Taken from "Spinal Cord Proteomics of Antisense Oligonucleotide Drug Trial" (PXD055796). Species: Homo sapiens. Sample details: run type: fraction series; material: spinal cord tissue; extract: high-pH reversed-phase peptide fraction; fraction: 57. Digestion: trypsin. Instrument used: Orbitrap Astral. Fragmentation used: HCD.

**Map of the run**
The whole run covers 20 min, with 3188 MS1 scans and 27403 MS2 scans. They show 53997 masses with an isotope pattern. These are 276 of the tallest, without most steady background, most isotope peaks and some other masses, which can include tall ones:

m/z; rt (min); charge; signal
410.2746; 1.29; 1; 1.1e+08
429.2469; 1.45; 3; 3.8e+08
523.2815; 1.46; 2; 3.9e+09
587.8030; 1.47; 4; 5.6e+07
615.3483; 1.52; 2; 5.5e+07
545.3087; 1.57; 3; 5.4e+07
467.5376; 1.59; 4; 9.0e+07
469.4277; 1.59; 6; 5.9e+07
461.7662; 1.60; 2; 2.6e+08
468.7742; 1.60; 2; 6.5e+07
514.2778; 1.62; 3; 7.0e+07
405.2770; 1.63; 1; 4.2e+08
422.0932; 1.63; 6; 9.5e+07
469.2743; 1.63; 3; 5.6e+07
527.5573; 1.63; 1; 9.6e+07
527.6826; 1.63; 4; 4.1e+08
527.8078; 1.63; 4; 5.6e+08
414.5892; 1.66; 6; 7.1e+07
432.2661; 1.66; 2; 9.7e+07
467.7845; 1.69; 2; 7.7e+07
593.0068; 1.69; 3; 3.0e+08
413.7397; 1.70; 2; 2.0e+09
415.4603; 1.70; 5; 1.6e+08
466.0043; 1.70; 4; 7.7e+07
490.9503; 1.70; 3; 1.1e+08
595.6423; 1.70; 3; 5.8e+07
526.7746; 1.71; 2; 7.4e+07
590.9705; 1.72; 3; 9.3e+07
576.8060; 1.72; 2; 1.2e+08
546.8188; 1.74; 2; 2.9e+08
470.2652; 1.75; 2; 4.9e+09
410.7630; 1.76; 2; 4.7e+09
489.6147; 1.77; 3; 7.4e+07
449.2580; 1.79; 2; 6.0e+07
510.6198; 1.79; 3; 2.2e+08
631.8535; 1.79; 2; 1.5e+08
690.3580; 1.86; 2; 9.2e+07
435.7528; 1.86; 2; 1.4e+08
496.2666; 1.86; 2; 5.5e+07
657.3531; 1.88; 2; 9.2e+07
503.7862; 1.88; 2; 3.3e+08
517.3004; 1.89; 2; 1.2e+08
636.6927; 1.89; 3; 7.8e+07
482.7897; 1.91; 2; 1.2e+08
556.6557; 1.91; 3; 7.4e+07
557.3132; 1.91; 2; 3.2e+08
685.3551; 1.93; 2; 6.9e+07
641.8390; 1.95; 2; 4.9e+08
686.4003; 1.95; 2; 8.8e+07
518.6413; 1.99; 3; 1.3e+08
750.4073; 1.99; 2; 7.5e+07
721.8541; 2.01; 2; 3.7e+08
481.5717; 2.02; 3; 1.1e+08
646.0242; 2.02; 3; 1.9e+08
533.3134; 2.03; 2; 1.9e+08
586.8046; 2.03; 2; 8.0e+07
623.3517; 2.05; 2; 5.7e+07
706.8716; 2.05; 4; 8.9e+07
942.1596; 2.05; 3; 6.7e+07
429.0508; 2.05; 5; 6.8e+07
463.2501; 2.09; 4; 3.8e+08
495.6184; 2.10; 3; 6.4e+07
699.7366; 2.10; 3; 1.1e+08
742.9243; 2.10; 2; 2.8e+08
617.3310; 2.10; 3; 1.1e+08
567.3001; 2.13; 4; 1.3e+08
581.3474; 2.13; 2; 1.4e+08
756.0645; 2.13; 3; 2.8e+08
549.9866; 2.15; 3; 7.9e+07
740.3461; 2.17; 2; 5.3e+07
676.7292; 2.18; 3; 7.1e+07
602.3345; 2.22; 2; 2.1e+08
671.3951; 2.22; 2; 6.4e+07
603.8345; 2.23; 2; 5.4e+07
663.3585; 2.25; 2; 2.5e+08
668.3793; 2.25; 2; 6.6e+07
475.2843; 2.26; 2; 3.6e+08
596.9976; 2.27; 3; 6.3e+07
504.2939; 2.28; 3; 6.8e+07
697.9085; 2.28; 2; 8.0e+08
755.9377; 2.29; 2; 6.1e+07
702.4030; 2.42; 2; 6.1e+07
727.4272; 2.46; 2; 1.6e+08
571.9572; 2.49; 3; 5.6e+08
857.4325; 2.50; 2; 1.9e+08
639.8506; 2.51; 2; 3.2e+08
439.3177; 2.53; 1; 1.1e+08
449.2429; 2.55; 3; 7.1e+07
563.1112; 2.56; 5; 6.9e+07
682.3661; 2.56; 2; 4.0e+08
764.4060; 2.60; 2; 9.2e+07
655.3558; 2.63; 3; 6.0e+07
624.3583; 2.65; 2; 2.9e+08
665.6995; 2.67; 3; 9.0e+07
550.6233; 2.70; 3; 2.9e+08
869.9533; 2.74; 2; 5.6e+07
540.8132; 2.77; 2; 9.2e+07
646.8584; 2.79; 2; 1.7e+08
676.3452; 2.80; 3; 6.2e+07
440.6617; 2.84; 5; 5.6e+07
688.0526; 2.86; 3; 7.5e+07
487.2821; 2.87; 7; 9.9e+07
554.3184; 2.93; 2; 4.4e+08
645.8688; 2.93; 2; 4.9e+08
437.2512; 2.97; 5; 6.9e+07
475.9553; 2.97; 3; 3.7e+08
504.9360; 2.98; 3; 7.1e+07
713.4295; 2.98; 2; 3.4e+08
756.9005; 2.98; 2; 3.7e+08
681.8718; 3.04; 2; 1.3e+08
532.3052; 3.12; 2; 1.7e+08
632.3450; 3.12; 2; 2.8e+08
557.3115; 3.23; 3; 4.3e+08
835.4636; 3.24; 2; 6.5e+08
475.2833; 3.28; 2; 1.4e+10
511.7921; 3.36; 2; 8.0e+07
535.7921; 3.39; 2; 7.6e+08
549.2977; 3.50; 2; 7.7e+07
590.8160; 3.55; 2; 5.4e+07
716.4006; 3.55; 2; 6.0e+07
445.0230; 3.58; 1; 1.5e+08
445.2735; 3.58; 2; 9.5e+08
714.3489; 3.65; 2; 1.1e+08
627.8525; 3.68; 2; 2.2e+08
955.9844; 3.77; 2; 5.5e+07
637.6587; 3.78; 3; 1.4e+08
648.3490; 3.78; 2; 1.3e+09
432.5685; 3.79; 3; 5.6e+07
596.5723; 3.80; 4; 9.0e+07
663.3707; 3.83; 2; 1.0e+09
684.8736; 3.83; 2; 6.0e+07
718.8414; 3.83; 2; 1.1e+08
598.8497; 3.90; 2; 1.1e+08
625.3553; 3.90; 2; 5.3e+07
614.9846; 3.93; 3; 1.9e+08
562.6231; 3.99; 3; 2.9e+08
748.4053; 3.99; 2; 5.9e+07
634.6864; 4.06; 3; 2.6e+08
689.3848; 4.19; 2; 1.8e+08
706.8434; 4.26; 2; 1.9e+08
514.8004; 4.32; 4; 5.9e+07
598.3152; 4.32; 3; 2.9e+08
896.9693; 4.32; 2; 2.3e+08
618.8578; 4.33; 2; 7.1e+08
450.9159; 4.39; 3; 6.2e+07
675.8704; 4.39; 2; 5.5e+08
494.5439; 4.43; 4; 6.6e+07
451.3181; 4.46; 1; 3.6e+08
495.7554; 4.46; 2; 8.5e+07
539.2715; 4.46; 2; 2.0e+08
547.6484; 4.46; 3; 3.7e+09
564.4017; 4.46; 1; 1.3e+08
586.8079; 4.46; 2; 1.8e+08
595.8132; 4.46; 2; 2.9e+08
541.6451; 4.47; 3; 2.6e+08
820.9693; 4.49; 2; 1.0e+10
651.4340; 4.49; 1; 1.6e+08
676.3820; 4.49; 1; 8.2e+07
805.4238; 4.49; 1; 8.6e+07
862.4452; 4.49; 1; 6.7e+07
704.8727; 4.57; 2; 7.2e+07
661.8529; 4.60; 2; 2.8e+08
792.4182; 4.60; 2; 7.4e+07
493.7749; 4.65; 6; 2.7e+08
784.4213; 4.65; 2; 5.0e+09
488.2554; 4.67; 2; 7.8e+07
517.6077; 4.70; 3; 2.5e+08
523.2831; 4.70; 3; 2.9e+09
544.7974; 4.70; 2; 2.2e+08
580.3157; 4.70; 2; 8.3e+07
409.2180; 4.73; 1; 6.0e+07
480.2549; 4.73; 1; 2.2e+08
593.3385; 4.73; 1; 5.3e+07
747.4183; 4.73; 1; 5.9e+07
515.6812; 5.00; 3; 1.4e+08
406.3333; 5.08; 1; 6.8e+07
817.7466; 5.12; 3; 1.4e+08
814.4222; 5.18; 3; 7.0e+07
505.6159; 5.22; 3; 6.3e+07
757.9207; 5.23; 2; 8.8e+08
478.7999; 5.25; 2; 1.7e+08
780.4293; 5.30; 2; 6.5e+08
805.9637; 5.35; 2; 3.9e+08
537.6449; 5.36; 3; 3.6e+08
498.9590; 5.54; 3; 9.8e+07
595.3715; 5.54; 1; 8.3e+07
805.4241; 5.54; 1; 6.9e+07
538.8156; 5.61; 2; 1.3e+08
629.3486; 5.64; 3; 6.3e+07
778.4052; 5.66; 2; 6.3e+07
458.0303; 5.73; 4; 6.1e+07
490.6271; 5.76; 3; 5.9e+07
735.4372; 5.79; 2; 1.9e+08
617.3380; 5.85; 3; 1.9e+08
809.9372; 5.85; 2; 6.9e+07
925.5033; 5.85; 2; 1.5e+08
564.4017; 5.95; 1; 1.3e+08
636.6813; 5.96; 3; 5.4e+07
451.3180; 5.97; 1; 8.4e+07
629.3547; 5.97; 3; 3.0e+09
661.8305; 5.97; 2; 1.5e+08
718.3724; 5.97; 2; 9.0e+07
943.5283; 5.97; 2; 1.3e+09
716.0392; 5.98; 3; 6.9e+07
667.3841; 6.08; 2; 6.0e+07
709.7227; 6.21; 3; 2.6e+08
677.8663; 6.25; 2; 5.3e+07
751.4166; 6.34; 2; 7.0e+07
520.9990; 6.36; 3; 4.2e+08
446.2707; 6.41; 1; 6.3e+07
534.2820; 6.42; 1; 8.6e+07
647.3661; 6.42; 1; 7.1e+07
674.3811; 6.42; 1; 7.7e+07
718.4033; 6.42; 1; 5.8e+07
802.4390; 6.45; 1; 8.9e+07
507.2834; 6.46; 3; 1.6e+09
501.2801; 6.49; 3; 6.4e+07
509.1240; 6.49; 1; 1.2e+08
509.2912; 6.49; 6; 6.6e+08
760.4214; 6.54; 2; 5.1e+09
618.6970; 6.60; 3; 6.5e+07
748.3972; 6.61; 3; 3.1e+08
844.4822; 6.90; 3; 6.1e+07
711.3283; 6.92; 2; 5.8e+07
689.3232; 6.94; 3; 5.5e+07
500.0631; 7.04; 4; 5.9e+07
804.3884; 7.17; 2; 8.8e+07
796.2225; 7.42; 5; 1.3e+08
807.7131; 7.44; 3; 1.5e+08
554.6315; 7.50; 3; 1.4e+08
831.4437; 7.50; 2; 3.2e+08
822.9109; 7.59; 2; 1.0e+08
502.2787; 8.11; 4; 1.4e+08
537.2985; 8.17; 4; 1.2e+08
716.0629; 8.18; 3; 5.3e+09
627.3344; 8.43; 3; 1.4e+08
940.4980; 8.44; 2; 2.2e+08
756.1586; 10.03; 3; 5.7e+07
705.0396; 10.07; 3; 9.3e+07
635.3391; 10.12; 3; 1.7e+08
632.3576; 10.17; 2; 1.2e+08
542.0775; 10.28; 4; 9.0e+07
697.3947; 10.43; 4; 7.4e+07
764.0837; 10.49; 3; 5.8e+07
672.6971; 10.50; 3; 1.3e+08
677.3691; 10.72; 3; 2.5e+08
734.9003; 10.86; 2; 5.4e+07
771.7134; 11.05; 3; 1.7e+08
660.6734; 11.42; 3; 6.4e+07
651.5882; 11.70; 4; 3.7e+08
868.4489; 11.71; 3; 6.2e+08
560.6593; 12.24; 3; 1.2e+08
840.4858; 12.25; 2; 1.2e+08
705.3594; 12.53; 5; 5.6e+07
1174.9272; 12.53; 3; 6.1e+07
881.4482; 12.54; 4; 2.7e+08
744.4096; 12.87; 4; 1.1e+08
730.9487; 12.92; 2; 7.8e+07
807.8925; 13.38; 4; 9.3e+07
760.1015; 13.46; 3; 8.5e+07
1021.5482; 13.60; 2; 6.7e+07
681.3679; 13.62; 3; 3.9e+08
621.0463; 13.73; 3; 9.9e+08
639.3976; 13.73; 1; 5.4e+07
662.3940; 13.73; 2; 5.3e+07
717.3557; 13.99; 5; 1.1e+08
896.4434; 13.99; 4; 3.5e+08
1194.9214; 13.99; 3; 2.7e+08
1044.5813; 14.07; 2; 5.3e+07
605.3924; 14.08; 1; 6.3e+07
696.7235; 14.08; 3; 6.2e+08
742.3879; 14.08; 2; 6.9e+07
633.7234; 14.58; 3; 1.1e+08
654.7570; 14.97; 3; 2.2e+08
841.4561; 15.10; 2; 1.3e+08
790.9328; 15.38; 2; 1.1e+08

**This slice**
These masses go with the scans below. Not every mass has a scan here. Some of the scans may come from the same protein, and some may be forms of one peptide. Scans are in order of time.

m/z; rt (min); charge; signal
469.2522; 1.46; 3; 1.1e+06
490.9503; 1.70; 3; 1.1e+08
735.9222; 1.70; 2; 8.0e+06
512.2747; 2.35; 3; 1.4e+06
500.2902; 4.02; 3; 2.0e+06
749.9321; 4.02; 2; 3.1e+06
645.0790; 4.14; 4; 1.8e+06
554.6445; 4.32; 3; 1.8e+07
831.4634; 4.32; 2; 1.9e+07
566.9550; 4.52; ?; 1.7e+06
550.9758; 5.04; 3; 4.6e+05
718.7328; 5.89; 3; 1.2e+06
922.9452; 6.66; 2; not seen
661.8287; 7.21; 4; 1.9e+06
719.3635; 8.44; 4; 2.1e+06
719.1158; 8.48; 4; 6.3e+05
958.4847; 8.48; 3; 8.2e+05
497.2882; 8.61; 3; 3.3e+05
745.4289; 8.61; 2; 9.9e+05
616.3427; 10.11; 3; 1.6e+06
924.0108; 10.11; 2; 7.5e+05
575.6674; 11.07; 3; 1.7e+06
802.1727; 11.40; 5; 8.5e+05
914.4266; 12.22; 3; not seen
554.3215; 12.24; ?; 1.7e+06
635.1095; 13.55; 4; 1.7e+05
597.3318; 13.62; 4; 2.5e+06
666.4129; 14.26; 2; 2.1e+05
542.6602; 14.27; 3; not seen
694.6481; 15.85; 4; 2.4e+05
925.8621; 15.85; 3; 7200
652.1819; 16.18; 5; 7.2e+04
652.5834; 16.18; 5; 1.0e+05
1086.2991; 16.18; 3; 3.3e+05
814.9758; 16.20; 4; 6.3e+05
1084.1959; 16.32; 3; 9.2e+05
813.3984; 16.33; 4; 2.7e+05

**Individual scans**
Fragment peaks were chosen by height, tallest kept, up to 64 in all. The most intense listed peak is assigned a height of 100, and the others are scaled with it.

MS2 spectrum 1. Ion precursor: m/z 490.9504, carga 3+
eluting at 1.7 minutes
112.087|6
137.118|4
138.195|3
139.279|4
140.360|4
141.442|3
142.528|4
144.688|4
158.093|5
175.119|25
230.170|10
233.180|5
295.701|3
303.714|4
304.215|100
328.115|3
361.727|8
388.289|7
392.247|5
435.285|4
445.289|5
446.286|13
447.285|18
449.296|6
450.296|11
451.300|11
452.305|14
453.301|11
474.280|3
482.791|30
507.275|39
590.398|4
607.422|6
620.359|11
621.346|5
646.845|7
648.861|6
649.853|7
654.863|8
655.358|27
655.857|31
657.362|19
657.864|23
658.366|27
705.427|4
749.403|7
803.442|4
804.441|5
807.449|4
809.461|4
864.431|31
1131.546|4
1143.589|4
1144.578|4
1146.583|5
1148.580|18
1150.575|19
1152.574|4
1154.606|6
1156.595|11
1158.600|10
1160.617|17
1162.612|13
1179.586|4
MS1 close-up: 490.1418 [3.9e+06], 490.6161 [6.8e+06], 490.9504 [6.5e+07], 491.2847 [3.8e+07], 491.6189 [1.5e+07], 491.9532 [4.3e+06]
What each peak is: {"112.087": "imm(R-NH3)", "158.093": "y1-NH3", "175.119": "y1", "295.701": "y2-NH3++", "304.215": "y2++", "361.727": "y3++", "392.247": "b1", "474.280": "y5-NH3++", "482.791": "y5++", "507.275": "b2", "590.398": "y2-NH3", "607.422": "y2", "620.359": "b3", "705.427": "y3-NH3", "749.403": "b4", "864.431": "b5"}
Candidates:
* (tmtpro)-SDLEDK(tmtpro)R [very strong]

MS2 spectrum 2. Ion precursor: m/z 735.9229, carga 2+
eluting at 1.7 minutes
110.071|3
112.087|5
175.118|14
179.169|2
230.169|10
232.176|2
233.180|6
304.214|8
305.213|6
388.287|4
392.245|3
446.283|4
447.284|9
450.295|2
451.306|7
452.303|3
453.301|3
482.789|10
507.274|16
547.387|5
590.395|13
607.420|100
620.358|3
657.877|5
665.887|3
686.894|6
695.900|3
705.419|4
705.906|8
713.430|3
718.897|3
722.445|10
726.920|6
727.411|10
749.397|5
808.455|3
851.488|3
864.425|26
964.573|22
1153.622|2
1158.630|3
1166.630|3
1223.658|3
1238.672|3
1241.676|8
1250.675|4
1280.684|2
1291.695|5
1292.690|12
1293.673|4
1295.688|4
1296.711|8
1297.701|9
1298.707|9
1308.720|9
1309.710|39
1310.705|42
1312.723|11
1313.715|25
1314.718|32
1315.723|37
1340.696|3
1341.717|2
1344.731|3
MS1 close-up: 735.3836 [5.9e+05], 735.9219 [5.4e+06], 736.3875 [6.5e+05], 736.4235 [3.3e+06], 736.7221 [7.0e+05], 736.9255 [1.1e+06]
The same neutral mass as scan 1, in a different charge state and at about the same time. Shared peaks include scan 1's b1, b2, b3, b4, b5, y1, y2 and y5++.
What each peak is: {"112.087": "imm(R-NH3)", "175.118": "y1", "305.213": "cleaved tag", "392.245": "b1", "482.789": "y5++", "507.274": "b2", "590.395": "y2-NH3", "607.420": "y2", "620.358": "b3", "705.419": "y3-NH3", "722.445": "y3", "726.920": "precursor-H2O++", "727.411": "precursor-NH3++", "749.397": "b4", "851.488": "y4", "864.425": "b5", "964.573": "y5"}
Candidates:
* (tmtpro)-SDLEDK(tmtpro)R [very strong]

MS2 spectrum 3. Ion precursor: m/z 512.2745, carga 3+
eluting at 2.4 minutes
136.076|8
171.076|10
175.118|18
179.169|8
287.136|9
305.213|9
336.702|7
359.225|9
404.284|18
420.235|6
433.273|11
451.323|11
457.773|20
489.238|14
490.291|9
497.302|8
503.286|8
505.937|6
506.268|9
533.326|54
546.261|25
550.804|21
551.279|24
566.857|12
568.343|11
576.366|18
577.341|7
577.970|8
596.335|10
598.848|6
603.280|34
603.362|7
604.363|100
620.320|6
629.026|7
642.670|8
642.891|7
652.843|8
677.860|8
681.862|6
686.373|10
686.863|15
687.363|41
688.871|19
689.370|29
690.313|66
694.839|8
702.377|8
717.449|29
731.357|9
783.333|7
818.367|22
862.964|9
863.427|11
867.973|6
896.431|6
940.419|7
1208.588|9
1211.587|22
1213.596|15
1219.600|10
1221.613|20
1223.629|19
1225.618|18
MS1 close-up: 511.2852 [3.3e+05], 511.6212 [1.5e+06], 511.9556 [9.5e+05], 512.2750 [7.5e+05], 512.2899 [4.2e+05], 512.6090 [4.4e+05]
What each peak is: {"175.118": "y1", "287.136": "y2-NH3", "305.213": "cleaved tag", "404.284": "b1", "489.238": "y4", "506.268": "precursor-H2O+++", "533.326": "b2", "546.261": "y5", "576.366": "a3", "603.280": "y6", "604.363": "b3", "690.313": "y7", "717.449": "b4", "818.367": "y8"}
Candidates:
* (tmtpro)-VEALQSGGGQER [very strong]

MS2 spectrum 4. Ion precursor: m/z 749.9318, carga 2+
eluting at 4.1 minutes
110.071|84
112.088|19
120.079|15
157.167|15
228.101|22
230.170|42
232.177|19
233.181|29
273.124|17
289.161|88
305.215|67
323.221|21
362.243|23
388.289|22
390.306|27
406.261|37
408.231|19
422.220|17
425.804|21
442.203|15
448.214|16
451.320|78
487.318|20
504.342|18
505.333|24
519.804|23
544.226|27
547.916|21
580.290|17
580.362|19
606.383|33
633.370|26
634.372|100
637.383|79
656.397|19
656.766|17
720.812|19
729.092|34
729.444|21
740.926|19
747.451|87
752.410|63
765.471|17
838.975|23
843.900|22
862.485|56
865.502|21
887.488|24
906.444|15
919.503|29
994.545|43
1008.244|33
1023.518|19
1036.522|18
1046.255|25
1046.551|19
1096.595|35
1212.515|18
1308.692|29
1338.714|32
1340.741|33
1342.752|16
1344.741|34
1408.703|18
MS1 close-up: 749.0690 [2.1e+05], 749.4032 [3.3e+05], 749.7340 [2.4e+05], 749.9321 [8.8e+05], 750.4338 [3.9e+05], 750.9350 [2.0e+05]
What each peak is: {"305.215": "cleaved tag", "406.261": "b1", "451.320": "y1", "487.318": "b2-H2O", "505.333": "b2", "580.362": "y2", "606.383": "a3", "634.372": "b3", "637.383": "y3", "729.444": "b4-H2O", "740.926": "precursor-H2O++", "747.451": "b4", "752.410": "y4", "862.485": "b5", "865.502": "y5", "919.503": "b6", "994.545": "y6"}
Candidates:
* (tmtpro)-TVEIN(deam)GEK(tmtpro) [very strong]

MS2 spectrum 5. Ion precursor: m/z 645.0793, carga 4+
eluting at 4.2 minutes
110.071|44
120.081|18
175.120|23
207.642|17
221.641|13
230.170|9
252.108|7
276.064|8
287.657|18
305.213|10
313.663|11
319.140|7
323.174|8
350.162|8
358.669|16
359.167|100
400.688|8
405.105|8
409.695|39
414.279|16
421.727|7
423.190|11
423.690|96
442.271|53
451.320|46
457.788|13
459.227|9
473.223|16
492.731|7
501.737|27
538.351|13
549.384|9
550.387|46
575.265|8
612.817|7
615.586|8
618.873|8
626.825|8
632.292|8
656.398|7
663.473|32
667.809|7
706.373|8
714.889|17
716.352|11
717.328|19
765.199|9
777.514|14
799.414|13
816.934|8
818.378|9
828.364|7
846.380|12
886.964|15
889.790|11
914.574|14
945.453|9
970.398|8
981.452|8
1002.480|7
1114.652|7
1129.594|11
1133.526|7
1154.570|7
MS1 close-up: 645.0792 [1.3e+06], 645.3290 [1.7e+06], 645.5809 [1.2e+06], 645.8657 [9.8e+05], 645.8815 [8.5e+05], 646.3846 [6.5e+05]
What each peak is: {"110.071": "imm(H)", "120.081": "imm(F)", "221.641": "b1++", "252.108": "HN internal", "276.064": "C(cam)D internal", "305.213": "cleaved tag", "319.140": "GFN internal", "350.162": "b3-H2O++", "359.167": "b3++", "405.105": "C(cam)DE internal", "414.279": "a1", "423.690": "b4++", "442.271": "b1", "451.320": "y1", "457.788": "y5++", "473.223": "b5++", "492.731": "b6-H2O++", "501.737": "b6++", "550.387": "y2", "575.265": "b7++", "632.292": "b8++", "663.473": "y3", "667.809": "b9++", "706.373": "y10-NH3++", "714.889": "y10++", "717.328": "b3", "777.514": "y4", "816.934": "y12++", "818.378": "a4", "828.364": "b4-H2O", "846.380": "b4", "914.574": "y5", "945.453": "b5", "1114.652": "y7"}
Candidates:
* (tmtpro)-HC(cam)DEVGFNAEEAHNIVK(tmtpro) [very strong]

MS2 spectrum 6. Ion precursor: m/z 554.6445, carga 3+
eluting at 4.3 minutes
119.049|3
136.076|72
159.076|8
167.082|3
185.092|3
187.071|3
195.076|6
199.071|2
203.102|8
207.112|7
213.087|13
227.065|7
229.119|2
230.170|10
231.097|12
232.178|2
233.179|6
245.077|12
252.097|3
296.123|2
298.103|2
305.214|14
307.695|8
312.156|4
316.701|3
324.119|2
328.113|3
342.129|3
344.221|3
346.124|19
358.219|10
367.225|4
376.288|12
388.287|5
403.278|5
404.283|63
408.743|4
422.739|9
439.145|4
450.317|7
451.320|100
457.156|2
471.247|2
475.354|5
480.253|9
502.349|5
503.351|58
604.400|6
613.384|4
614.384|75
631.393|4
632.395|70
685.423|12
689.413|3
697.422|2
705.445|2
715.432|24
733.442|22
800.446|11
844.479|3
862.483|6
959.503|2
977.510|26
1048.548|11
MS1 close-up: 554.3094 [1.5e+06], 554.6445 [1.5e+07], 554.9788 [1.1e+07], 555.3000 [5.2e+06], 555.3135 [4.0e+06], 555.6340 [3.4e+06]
What each peak is: {"136.076": "imm(Y)", "159.076": "DA-CO internal", "187.071": "DA internal", "203.102": "ET-CO internal", "213.087": "ET-H2O internal", "227.065": "ED-H2O internal", "229.119": "VE internal", "231.097": "ET internal", "245.077": "ED internal", "305.214": "cleaved tag", "307.695": "y2++", "328.113": "TED-H2O internal", "346.124": "TED internal", "376.288": "a1", "404.283": "b1", "451.320": "y1", "475.354": "a2", "503.351": "b2", "604.400": "a3", "614.384": "y2", "632.395": "b3", "685.423": "y3", "705.445": "a4", "715.432": "b4-H2O", "733.442": "b4", "800.446": "y4", "844.479": "b5-H2O", "862.483": "b5", "959.503": "b6-H2O", "977.510": "b6", "1048.548": "b7"}
Candidates:
* (tmtpro)-VVETEDAYK(tmtpro) [very strong]

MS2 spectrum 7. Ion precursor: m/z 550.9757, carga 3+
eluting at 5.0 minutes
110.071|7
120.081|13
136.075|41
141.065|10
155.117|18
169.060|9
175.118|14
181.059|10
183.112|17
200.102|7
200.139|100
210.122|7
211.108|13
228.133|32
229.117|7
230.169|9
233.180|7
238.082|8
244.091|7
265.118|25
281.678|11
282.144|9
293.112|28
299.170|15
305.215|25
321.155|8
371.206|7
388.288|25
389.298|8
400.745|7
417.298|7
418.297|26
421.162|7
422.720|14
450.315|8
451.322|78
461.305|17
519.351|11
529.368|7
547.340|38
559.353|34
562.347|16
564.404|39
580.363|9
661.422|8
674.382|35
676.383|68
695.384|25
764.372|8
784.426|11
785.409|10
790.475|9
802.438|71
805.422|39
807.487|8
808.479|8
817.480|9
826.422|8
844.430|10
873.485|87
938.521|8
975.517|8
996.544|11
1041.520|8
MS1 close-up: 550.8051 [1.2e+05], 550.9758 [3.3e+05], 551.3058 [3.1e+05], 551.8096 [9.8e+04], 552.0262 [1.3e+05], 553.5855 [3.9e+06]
What each peak is: no ion series assigned
Candidates: unknown

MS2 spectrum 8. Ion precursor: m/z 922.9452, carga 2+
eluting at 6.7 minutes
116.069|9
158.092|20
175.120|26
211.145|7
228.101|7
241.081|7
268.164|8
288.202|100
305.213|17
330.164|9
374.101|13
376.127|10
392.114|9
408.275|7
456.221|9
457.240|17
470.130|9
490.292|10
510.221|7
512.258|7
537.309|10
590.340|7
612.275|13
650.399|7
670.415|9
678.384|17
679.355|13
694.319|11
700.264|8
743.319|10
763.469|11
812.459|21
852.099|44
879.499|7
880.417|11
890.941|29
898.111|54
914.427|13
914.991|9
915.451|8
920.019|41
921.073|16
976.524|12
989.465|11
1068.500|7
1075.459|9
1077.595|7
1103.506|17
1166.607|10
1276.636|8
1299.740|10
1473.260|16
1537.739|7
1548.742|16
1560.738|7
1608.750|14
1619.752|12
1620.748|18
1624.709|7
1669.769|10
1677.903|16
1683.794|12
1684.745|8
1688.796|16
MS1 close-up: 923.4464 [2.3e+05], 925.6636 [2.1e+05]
What each peak is: {"158.092": "y1-NH3", "175.120": "y1", "288.202": "y2", "305.213": "cleaved tag", "374.101": "M(ox)ED-H2O internal", "376.127": "C(cam)TN internal", "392.114": "M(ox)ED internal", "537.309": "a2", "650.399": "a3", "678.384": "b3", "914.427": "precursor-NH3++", "1166.607": "b7"}
Candidates:
* (tmtpro)-EMLIC(cam)TNM(ox)EDLR [strong]

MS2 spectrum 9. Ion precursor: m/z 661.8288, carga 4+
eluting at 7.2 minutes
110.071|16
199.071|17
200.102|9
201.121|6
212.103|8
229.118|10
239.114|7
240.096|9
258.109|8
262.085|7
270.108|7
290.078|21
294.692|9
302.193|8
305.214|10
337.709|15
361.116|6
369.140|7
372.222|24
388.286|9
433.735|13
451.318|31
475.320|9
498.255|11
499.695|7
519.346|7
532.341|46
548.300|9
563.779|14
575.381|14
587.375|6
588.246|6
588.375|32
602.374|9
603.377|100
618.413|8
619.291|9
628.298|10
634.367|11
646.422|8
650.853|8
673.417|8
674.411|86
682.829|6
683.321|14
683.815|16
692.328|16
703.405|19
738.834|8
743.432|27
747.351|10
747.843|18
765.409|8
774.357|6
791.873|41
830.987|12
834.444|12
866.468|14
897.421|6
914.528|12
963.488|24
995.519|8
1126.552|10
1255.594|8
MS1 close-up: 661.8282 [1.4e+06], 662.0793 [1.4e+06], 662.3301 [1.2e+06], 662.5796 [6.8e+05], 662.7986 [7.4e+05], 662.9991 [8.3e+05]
What each peak is: {"110.071": "imm(H)", "200.102": "AQ internal", "201.121": "EV-CO internal", "229.118": "EV internal", "240.096": "QE-H2O internal", "258.109": "QE internal", "262.085": "C(cam)E-CO internal", "290.078": "C(cam)E internal", "294.692": "y2++", "305.214": "cleaved tag", "361.116": "AC(cam)E internal", "433.735": "y4++", "451.318": "y1", "475.320": "b2", "498.255": "y5++", "532.341": "b3", "563.779": "y6++", "575.381": "a4", "588.375": "y2", "603.377": "b4", "619.291": "y7-H2O++", "628.298": "y7++", "646.422": "a5", "674.411": "b5", "683.321": "y8-H2O++", "683.815": "y8-NH3++", "692.328": "y8++", "703.405": "y3", "747.351": "y9-H2O++", "747.843": "y9-NH3++", "791.873": "y10++", "834.444": "b6", "866.468": "y4", "897.421": "y12-NH3++", "963.488": "b7", "995.519": "y5", "1126.552": "y6", "1255.594": "y7"}
Candidates:
* (tmtpro)-GLGAAC(cam)EVAQQEMEYDHK(tmtpro) [very strong]

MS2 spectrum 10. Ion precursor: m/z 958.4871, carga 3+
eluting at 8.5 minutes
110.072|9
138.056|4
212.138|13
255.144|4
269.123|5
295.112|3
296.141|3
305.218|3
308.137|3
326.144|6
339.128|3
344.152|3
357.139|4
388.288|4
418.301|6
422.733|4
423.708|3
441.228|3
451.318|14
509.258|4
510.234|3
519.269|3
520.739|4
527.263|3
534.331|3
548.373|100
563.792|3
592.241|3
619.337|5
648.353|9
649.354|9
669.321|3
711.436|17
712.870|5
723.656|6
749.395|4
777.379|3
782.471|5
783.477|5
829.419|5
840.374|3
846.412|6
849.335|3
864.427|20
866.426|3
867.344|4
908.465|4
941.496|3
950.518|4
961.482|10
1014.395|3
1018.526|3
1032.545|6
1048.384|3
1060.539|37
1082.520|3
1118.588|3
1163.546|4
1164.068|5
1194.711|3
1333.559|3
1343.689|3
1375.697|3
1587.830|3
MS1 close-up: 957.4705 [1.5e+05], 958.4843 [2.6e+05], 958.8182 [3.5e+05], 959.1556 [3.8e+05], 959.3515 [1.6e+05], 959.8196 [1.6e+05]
What each peak is: {"418.301": "b1", "451.318": "y1", "548.373": "y2", "648.353": "b3", "649.354": "b3 iso1", "711.436": "y3", "712.870": "b11-NH3++", "749.395": "b4", "782.471": "y4", "783.477": "y4 iso1", "846.412": "b5-H2O", "864.427": "b5", "961.482": "b6", "1060.539": "b7"}
Candidates:
* (tmtpro)-LDDTDPVPRGAGSAMSTDAYPK(tmtpro) via the M+1 peak [strong]

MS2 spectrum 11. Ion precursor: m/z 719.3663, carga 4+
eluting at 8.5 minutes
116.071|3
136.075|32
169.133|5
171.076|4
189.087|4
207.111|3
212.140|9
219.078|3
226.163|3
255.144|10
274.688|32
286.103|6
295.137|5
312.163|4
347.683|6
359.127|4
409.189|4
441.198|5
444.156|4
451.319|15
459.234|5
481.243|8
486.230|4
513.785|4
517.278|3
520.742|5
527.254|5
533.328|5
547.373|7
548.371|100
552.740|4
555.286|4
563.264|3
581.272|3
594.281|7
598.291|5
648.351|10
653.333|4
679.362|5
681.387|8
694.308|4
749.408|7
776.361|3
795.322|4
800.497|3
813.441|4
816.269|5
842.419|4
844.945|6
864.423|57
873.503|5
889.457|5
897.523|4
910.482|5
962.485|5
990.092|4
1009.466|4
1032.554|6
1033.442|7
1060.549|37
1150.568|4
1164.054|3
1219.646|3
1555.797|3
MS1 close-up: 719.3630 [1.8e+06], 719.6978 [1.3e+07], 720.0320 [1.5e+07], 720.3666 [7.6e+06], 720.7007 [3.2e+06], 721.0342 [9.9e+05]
What each peak is: {"136.075": "imm(Y)", "171.076": "ST-H2O internal", "189.087": "ST internal", "219.078": "MS internal", "226.163": "y1++", "274.688": "y2++", "451.319": "y1", "533.328": "b2", "548.371": "y2", "648.351": "b3", "749.408": "b4", "864.423": "b5", "1032.554": "a7", "1060.549": "b7"}
Candidates:
* (tmtpro)-LDDTDPVPRGAGSAMSTDAYPK(tmtpro) via the M+2 peak [moderate]

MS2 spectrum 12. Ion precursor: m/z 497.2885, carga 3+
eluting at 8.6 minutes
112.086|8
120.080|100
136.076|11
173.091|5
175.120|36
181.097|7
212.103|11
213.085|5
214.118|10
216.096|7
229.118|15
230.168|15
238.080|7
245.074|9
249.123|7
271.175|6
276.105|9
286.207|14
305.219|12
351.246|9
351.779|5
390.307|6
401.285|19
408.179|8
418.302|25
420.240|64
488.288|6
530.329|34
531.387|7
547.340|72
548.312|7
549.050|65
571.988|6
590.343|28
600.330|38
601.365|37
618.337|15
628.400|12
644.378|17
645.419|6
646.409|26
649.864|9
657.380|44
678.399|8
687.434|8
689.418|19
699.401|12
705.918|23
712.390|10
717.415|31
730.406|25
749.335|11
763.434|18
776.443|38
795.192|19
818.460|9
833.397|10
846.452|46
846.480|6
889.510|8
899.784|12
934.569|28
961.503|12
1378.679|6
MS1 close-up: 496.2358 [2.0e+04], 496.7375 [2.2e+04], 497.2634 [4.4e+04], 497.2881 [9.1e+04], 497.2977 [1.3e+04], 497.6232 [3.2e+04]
What each peak is: {"112.086": "imm(R-NH3)", "175.120": "y1", "271.175": "y2-NH3", "390.307": "a1", "401.285": "y3", "418.302": "b1", "530.329": "y4", "547.340": "b2", "601.365": "y5", "628.400": "b3-H2O", "646.409": "b3", "712.390": "y6-H2O", "730.406": "y6", "889.510": "b5"}
Candidates:
* (tmtpro)-LEVNEAELLR [very strong]

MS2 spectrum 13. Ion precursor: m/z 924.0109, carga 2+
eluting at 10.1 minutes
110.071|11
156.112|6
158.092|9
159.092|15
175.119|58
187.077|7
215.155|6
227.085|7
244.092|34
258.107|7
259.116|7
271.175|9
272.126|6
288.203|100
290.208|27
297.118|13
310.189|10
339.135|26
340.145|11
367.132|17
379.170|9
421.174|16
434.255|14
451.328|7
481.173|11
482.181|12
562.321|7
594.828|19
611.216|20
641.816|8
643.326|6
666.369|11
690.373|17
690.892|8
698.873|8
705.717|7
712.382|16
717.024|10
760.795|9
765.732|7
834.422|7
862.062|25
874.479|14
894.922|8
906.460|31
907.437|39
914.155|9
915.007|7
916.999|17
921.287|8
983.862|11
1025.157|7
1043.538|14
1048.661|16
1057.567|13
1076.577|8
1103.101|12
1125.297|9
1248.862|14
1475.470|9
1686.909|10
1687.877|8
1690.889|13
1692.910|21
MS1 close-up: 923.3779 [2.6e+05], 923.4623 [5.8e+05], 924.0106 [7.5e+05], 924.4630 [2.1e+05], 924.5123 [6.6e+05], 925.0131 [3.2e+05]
What each peak is: {"158.092": "y1-NH3", "175.119": "y1", "271.175": "y2-NH3", "288.203": "y2", "434.255": "b1", "562.321": "b2", "690.373": "b3", "698.873": "y12-NH3++", "915.007": "precursor-H2O++", "1057.567": "b7-H2O"}
Candidates:
* (tmtpro)-EQQLSANIIEELR [strong]

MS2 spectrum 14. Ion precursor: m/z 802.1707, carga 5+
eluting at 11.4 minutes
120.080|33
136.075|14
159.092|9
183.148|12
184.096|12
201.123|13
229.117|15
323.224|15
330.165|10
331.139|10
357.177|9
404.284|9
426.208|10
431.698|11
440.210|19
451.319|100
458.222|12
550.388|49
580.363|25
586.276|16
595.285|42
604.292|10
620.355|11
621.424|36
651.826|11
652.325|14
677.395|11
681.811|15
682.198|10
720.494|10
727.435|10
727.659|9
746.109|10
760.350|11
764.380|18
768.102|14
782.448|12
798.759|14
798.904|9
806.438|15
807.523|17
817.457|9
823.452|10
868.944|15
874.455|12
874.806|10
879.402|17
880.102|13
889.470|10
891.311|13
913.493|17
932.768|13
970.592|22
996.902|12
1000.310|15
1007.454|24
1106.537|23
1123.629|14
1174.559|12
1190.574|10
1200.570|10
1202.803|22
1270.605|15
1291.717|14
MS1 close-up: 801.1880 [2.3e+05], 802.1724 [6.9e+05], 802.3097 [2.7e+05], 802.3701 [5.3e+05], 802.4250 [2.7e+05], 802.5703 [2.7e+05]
What each peak is: {"120.080": "imm(F)", "404.284": "b1", "451.319": "y1", "580.363": "y2", "727.435": "y3", "806.438": "b4", "868.944": "y13++", "913.493": "y5", "1123.629": "y7", "1291.717": "y9"}
Candidates:
* (tmtpro)-VC(cam)ELDENNTPMC(cam)VC(cam)QDPTSC(cam)PAPIGEFEK(tmtpro) via the M+1 peak [strong]

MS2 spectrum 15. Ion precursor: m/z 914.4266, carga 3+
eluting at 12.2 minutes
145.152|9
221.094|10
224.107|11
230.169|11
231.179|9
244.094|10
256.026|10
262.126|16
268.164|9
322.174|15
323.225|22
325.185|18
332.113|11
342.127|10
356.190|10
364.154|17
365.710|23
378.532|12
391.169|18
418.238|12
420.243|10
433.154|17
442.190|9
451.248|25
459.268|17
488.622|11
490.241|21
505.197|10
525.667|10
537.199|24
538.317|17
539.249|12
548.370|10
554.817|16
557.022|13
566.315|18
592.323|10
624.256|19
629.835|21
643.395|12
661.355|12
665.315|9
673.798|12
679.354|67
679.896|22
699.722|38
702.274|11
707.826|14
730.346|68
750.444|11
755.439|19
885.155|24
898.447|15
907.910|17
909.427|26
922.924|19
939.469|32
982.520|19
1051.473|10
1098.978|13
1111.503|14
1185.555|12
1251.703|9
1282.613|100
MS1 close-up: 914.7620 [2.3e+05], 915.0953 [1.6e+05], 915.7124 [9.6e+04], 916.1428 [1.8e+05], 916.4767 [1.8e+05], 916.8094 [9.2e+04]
What each peak is: {"420.243": "b1", "537.199": "PYEM(ox) internal", "592.323": "b3", "661.355": "b4-H2O", "679.354": "b4", "898.447": "y8", "939.469": "b6", "1185.555": "y11", "1282.613": "y12"}
Candidates:
* (tmtpro)-DTASPYEM(ox)MLPSEAGFAEYVGR [weak]
* (tmtpro)-DTASPYEMM(ox)LPSEAGFAEYVGR [weak]

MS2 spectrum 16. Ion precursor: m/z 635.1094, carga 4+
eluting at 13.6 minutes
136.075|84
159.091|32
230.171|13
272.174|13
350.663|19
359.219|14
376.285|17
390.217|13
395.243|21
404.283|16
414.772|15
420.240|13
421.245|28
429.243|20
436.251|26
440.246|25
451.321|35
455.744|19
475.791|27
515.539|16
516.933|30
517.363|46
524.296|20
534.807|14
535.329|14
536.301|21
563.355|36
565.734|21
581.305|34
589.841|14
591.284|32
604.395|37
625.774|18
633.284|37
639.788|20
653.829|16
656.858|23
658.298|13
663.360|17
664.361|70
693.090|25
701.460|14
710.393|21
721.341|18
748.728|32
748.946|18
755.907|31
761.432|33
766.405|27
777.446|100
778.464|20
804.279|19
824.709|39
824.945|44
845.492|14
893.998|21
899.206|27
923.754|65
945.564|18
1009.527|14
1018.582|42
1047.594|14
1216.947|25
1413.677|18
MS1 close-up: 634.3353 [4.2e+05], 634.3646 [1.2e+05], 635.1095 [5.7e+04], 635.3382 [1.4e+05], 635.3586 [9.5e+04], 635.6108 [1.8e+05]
What each peak is: {"159.091": "imm(W)", "376.285": "a1", "404.283": "b1", "451.321": "y1", "517.363": "b2", "524.296": "y5++", "604.395": "b3", "701.460": "y3"}
Candidates:
* (tmtpro)-VLSMTGVGQTLVWC(cam)LHK(tmtpro) [strong]

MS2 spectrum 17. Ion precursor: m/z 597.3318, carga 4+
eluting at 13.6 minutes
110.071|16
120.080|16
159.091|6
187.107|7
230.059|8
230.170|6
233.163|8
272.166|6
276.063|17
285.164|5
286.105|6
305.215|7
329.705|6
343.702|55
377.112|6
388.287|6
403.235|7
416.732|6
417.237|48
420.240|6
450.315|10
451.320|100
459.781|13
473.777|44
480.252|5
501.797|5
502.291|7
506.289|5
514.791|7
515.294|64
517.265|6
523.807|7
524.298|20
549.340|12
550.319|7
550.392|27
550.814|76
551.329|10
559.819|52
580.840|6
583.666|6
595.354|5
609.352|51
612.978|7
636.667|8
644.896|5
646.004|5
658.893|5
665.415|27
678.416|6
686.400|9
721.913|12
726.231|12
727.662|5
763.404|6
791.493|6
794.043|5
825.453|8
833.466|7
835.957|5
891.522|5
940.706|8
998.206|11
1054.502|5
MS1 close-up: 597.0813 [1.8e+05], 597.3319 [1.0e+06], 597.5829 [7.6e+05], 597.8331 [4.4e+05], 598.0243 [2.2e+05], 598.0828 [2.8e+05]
What each peak is: {"110.071": "imm(H)", "120.080": "imm(F)", "276.063": "C(cam)D internal", "305.215": "cleaved tag", "343.702": "b3++", "377.112": "TC(cam)D internal", "417.237": "b4++", "451.320": "y1", "473.777": "b5++", "515.294": "b6-H2O++", "524.298": "b6++", "549.340": "b2", "550.392": "y2", "550.814": "b7-H2O++", "559.819": "b7++", "609.352": "b8++", "658.893": "b9++", "665.415": "y3", "686.400": "b3", "721.913": "b11-H2O++", "825.453": "y4", "833.466": "b4"}
Candidates:
* (tmtpro)-MLHFLTAVVGSTC(cam)DVK(tmtpro) [very strong]

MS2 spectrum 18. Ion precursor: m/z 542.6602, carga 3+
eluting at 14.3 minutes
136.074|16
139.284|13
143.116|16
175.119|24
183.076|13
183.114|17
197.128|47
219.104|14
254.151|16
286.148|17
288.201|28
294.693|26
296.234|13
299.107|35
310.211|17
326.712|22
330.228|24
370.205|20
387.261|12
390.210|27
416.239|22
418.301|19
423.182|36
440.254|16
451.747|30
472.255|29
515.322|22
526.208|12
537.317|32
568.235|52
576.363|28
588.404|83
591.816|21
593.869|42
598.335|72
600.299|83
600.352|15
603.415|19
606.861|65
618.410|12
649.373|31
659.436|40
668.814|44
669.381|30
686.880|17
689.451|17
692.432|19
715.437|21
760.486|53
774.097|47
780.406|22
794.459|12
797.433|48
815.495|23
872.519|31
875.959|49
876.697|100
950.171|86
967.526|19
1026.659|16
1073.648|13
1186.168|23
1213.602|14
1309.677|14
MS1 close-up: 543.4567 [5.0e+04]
What each peak is: {"136.074": "imm(Y)", "175.119": "y1", "288.201": "y2", "370.205": "AAVQ internal", "418.301": "b1", "588.404": "b3", "598.335": "y4", "659.436": "b4", "669.381": "y5", "780.406": "y6-NH3", "797.433": "y6", "967.526": "y8"}
Candidates:
* (tmtpro)-LVAAAVQAFYLR [very strong]

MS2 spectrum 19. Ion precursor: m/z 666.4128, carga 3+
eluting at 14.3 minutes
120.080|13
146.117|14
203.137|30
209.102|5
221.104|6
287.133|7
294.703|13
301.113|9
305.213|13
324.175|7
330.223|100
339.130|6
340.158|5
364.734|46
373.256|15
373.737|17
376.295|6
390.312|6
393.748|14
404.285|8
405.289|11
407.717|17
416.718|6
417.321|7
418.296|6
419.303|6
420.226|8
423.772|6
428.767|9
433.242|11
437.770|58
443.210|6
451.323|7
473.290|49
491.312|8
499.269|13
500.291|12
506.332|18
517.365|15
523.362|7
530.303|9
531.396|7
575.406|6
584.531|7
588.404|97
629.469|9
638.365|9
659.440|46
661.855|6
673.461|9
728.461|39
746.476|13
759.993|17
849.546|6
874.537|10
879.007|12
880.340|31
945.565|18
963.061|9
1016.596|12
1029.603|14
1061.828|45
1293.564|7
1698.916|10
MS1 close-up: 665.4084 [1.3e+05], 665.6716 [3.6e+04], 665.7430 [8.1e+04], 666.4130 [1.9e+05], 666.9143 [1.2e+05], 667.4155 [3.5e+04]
What each peak is: no ion series assigned
Candidates: not identified

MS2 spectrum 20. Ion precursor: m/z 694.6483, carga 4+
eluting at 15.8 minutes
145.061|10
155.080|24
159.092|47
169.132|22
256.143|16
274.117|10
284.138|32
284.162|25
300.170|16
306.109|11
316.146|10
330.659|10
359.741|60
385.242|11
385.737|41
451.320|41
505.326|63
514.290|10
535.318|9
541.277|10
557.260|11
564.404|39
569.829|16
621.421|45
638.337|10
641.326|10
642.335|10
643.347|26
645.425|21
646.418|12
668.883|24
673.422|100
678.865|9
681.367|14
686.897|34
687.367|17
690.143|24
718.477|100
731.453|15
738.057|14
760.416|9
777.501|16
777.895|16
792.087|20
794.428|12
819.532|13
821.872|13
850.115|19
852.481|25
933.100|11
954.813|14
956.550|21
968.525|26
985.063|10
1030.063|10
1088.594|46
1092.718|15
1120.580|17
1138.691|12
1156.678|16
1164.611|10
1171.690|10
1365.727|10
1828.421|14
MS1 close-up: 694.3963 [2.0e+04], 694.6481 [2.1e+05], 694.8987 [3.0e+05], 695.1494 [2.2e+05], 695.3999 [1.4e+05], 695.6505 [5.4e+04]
What each peak is: {"155.080": "PG internal", "159.092": "imm(W)", "256.143": "PW-CO internal", "274.117": "SW internal", "284.138": "PW internal", "284.162": "PVS internal", "300.170": "WL internal", "306.109": "SM(ox)A internal", "359.741": "y4++", "451.320": "y1", "505.326": "b2", "564.404": "y2", "621.421": "y3", "645.425": "a4", "673.422": "b4", "690.143": "precursor-H2O++++", "718.477": "y4", "819.532": "y5", "956.550": "b6", "1156.678": "b8"}
Candidates:
* (tmtpro)-SLPAPWLSM(ox)APVSWITPGLK(tmtpro) [strong]

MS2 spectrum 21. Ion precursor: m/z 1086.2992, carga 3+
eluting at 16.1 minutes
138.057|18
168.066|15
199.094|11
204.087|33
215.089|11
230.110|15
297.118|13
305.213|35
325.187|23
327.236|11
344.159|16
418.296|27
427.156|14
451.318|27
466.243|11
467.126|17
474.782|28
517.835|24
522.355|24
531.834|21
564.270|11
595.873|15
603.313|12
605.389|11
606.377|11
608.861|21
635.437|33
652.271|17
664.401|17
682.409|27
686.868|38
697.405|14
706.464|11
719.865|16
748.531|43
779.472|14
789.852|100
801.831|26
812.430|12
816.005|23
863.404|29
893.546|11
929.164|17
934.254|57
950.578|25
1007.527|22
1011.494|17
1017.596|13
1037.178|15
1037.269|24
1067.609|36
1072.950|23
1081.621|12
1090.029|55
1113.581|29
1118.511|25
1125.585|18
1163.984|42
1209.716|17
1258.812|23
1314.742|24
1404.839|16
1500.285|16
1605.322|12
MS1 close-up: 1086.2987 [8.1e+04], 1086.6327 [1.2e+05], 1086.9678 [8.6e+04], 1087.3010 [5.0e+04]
What each peak is: {"305.213": "cleaved tag", "418.296": "b1", "451.318": "y1", "522.355": "y2", "635.437": "y3", "664.401": "b3-H2O", "682.409": "b3", "748.531": "y4", "779.472": "b4", "1258.812": "y9", "1404.839": "b11"}
Candidates:
* (tmtpro)-ITYPLGLATLGATVC(cam)YPVQSVIIAK(tmtpro) [strong]

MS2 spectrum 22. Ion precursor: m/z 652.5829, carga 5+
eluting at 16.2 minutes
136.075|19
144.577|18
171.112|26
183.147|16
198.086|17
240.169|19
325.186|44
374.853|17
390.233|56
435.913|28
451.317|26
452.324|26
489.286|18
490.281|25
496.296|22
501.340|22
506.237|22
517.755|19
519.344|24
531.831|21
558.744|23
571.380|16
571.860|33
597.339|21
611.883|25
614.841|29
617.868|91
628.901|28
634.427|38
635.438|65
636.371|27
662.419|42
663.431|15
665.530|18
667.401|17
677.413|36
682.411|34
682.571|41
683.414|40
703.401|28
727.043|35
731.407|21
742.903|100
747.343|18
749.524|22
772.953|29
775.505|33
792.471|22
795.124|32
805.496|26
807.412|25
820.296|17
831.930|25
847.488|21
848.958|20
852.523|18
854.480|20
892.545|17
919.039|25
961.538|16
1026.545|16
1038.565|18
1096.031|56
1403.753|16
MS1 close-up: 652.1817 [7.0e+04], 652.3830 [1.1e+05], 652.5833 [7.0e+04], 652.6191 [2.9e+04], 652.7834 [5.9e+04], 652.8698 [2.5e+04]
What each peak is: {"136.075": "imm(Y)", "451.317": "y1", "519.344": "b2", "635.438": "y3", "682.411": "b3", "683.414": "b3 iso1", "892.545": "b5"}
Candidates:
* (tmtpro)-ITYPLGLATLGATVC(cam)YPVQSVIIAK(tmtpro) via the M+2 peak [weak]

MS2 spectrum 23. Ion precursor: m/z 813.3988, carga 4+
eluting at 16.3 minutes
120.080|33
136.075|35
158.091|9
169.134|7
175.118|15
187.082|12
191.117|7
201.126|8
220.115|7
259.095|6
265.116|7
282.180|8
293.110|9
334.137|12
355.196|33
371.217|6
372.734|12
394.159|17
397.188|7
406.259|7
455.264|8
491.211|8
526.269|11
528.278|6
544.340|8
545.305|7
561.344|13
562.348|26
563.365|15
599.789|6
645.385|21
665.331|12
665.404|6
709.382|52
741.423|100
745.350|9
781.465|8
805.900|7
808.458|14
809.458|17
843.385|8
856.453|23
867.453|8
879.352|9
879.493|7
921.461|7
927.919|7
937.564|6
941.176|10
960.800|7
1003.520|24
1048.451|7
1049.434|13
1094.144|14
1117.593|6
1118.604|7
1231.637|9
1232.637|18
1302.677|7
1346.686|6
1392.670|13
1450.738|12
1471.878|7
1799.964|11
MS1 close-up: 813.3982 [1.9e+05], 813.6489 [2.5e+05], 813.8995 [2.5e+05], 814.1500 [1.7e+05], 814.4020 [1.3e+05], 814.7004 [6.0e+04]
What each peak is: {"120.080": "imm(F)", "136.075": "imm(Y)", "158.091": "y1-NH3", "175.118": "y1", "259.095": "EE internal", "334.137": "FAD internal", "371.217": "y6++", "394.159": "ETY internal", "406.259": "b1", "491.211": "DLFD internal", "528.278": "y4-NH3", "544.340": "b3-H2O", "545.305": "y4", "562.348": "b3", "645.385": "b4-CH4SO", "709.382": "b4", "741.423": "y6", "808.458": "b5", "856.453": "y7", "879.493": "b6", "1003.520": "y8", "1231.637": "y10", "1302.677": "y11", "1392.670": "b11-H2O"}
Candidates:
* (tmtpro)-TVGM(ox)VAGDEETYEVFADLFDPVIQER [strong]

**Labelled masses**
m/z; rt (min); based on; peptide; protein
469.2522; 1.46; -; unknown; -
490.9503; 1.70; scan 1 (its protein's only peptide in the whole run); (tmtpro)-SDLEDK(tmtpro)R; RALA (rests on one peptide)
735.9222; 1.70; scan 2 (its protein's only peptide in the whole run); (tmtpro)-SDLEDK(tmtpro)R; RALA (rests on one peptide)
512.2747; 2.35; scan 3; (tmtpro)-VEALQSGGGQER; NFS1
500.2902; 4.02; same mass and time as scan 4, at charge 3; (tmtpro)-TVEIN(deam)GEK(tmtpro); RAB35 (or a close relative)
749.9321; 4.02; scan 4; (tmtpro)-TVEIN(deam)GEK(tmtpro); RAB35 (or a close relative)
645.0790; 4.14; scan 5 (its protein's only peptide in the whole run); (tmtpro)-HC(cam)DEVGFNAEEAHNIVK(tmtpro); DYNLT3 (rests on one peptide)
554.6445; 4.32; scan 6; (tmtpro)-VVETEDAYK(tmtpro); RAB35
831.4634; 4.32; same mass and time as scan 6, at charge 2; (tmtpro)-VVETEDAYK(tmtpro); RAB35
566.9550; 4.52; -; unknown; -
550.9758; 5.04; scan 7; unknown; -
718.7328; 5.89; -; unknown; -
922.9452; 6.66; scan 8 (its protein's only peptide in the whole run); (tmtpro)-EMLIC(cam)TNM(ox)EDLR; SEPTIN10 (rests on one peptide)
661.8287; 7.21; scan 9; (tmtpro)-GLGAAC(cam)EVAQQEMEYDHK(tmtpro); NFS1
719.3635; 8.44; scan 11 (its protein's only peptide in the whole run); (tmtpro)-LDDTDPVPRGAGSAMSTDAYPK(tmtpro) via the M+2 peak (uncertain); SNAP29, if the peptide is right (rests on one peptide)
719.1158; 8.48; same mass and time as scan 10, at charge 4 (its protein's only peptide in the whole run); (tmtpro)-LDDTDPVPRGAGSAMSTDAYPK(tmtpro) via the M+1 peak; SNAP29 (rests on one peptide)
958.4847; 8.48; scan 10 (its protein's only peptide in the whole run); (tmtpro)-LDDTDPVPRGAGSAMSTDAYPK(tmtpro) via the M+1 peak; SNAP29 (rests on one peptide)
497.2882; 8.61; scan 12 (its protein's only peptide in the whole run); (tmtpro)-LEVNEAELLR; CAVIN1 (rests on one peptide)
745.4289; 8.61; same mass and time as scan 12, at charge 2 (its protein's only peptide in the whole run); (tmtpro)-LEVNEAELLR; CAVIN1 (rests on one peptide)
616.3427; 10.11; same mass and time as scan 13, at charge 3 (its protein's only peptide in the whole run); (tmtpro)-EQQLSANIIEELR; SRPX2 (rests on one peptide)
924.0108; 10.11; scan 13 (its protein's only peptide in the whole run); (tmtpro)-EQQLSANIIEELR; SRPX2 (rests on one peptide)
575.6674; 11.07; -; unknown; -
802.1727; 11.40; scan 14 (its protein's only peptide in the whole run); (tmtpro)-VC(cam)ELDENNTPMC(cam)VC(cam)QDPTSC(cam)PAPIGEFEK(tmtpro) via the M+1 peak; SPARC (rests on one peptide)
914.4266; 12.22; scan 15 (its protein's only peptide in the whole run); (tmtpro)-DTASPYEM(ox)MLPSEAGFAEYVGR (site uncertain); TST (rests on one peptide)
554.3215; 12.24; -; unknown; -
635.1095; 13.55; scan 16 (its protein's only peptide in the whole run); (tmtpro)-VLSMTGVGQTLVWC(cam)LHK(tmtpro); GCHFR (rests on one peptide)
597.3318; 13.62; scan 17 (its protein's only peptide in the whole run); (tmtpro)-MLHFLTAVVGSTC(cam)DVK(tmtpro); ATXN2L (rests on one peptide)
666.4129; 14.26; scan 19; unknown; -
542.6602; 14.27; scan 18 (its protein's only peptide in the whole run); (tmtpro)-LVAAAVQAFYLR; ECD (rests on one peptide)
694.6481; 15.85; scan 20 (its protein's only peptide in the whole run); (tmtpro)-SLPAPWLSM(ox)APVSWITPGLK(tmtpro); A1BG (rests on one peptide)
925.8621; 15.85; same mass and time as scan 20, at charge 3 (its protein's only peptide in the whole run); (tmtpro)-SLPAPWLSM(ox)APVSWITPGLK(tmtpro); A1BG (rests on one peptide)
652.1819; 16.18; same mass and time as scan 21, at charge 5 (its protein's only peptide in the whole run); (tmtpro)-ITYPLGLATLGATVC(cam)YPVQSVIIAK(tmtpro); APOOL (rests on one peptide)
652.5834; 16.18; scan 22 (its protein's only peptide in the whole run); (tmtpro)-ITYPLGLATLGATVC(cam)YPVQSVIIAK(tmtpro) via the M+2 peak (uncertain); APOOL, if the peptide is right (rests on one peptide)
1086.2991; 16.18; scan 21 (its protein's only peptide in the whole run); (tmtpro)-ITYPLGLATLGATVC(cam)YPVQSVIIAK(tmtpro); APOOL (rests on one peptide)
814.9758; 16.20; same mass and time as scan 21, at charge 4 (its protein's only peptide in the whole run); (tmtpro)-ITYPLGLATLGATVC(cam)YPVQSVIIAK(tmtpro); APOOL (rests on one peptide)
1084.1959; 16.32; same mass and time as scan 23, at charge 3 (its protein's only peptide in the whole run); (tmtpro)-TVGM(ox)VAGDEETYEVFADLFDPVIQER; CKMT1A (rests on one peptide)
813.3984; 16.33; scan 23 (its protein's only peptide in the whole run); (tmtpro)-TVGM(ox)VAGDEETYEVFADLFDPVIQER; CKMT1A (rests on one peptide)

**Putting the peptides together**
- Scans 3 and 9: 2 peptides of Cysteine desulfurase (NFS1, Q9Y697). These scans cover residues 278-289 and 303-320 of its 457 residues.
- Scans 4 and 6: 2 peptides of Ras-related protein Rab-35 (RAB35, Q15286). These scans cover residues 49-56 and 129-137 of its 201 residues. 1 of the peptides could also come from a close relative.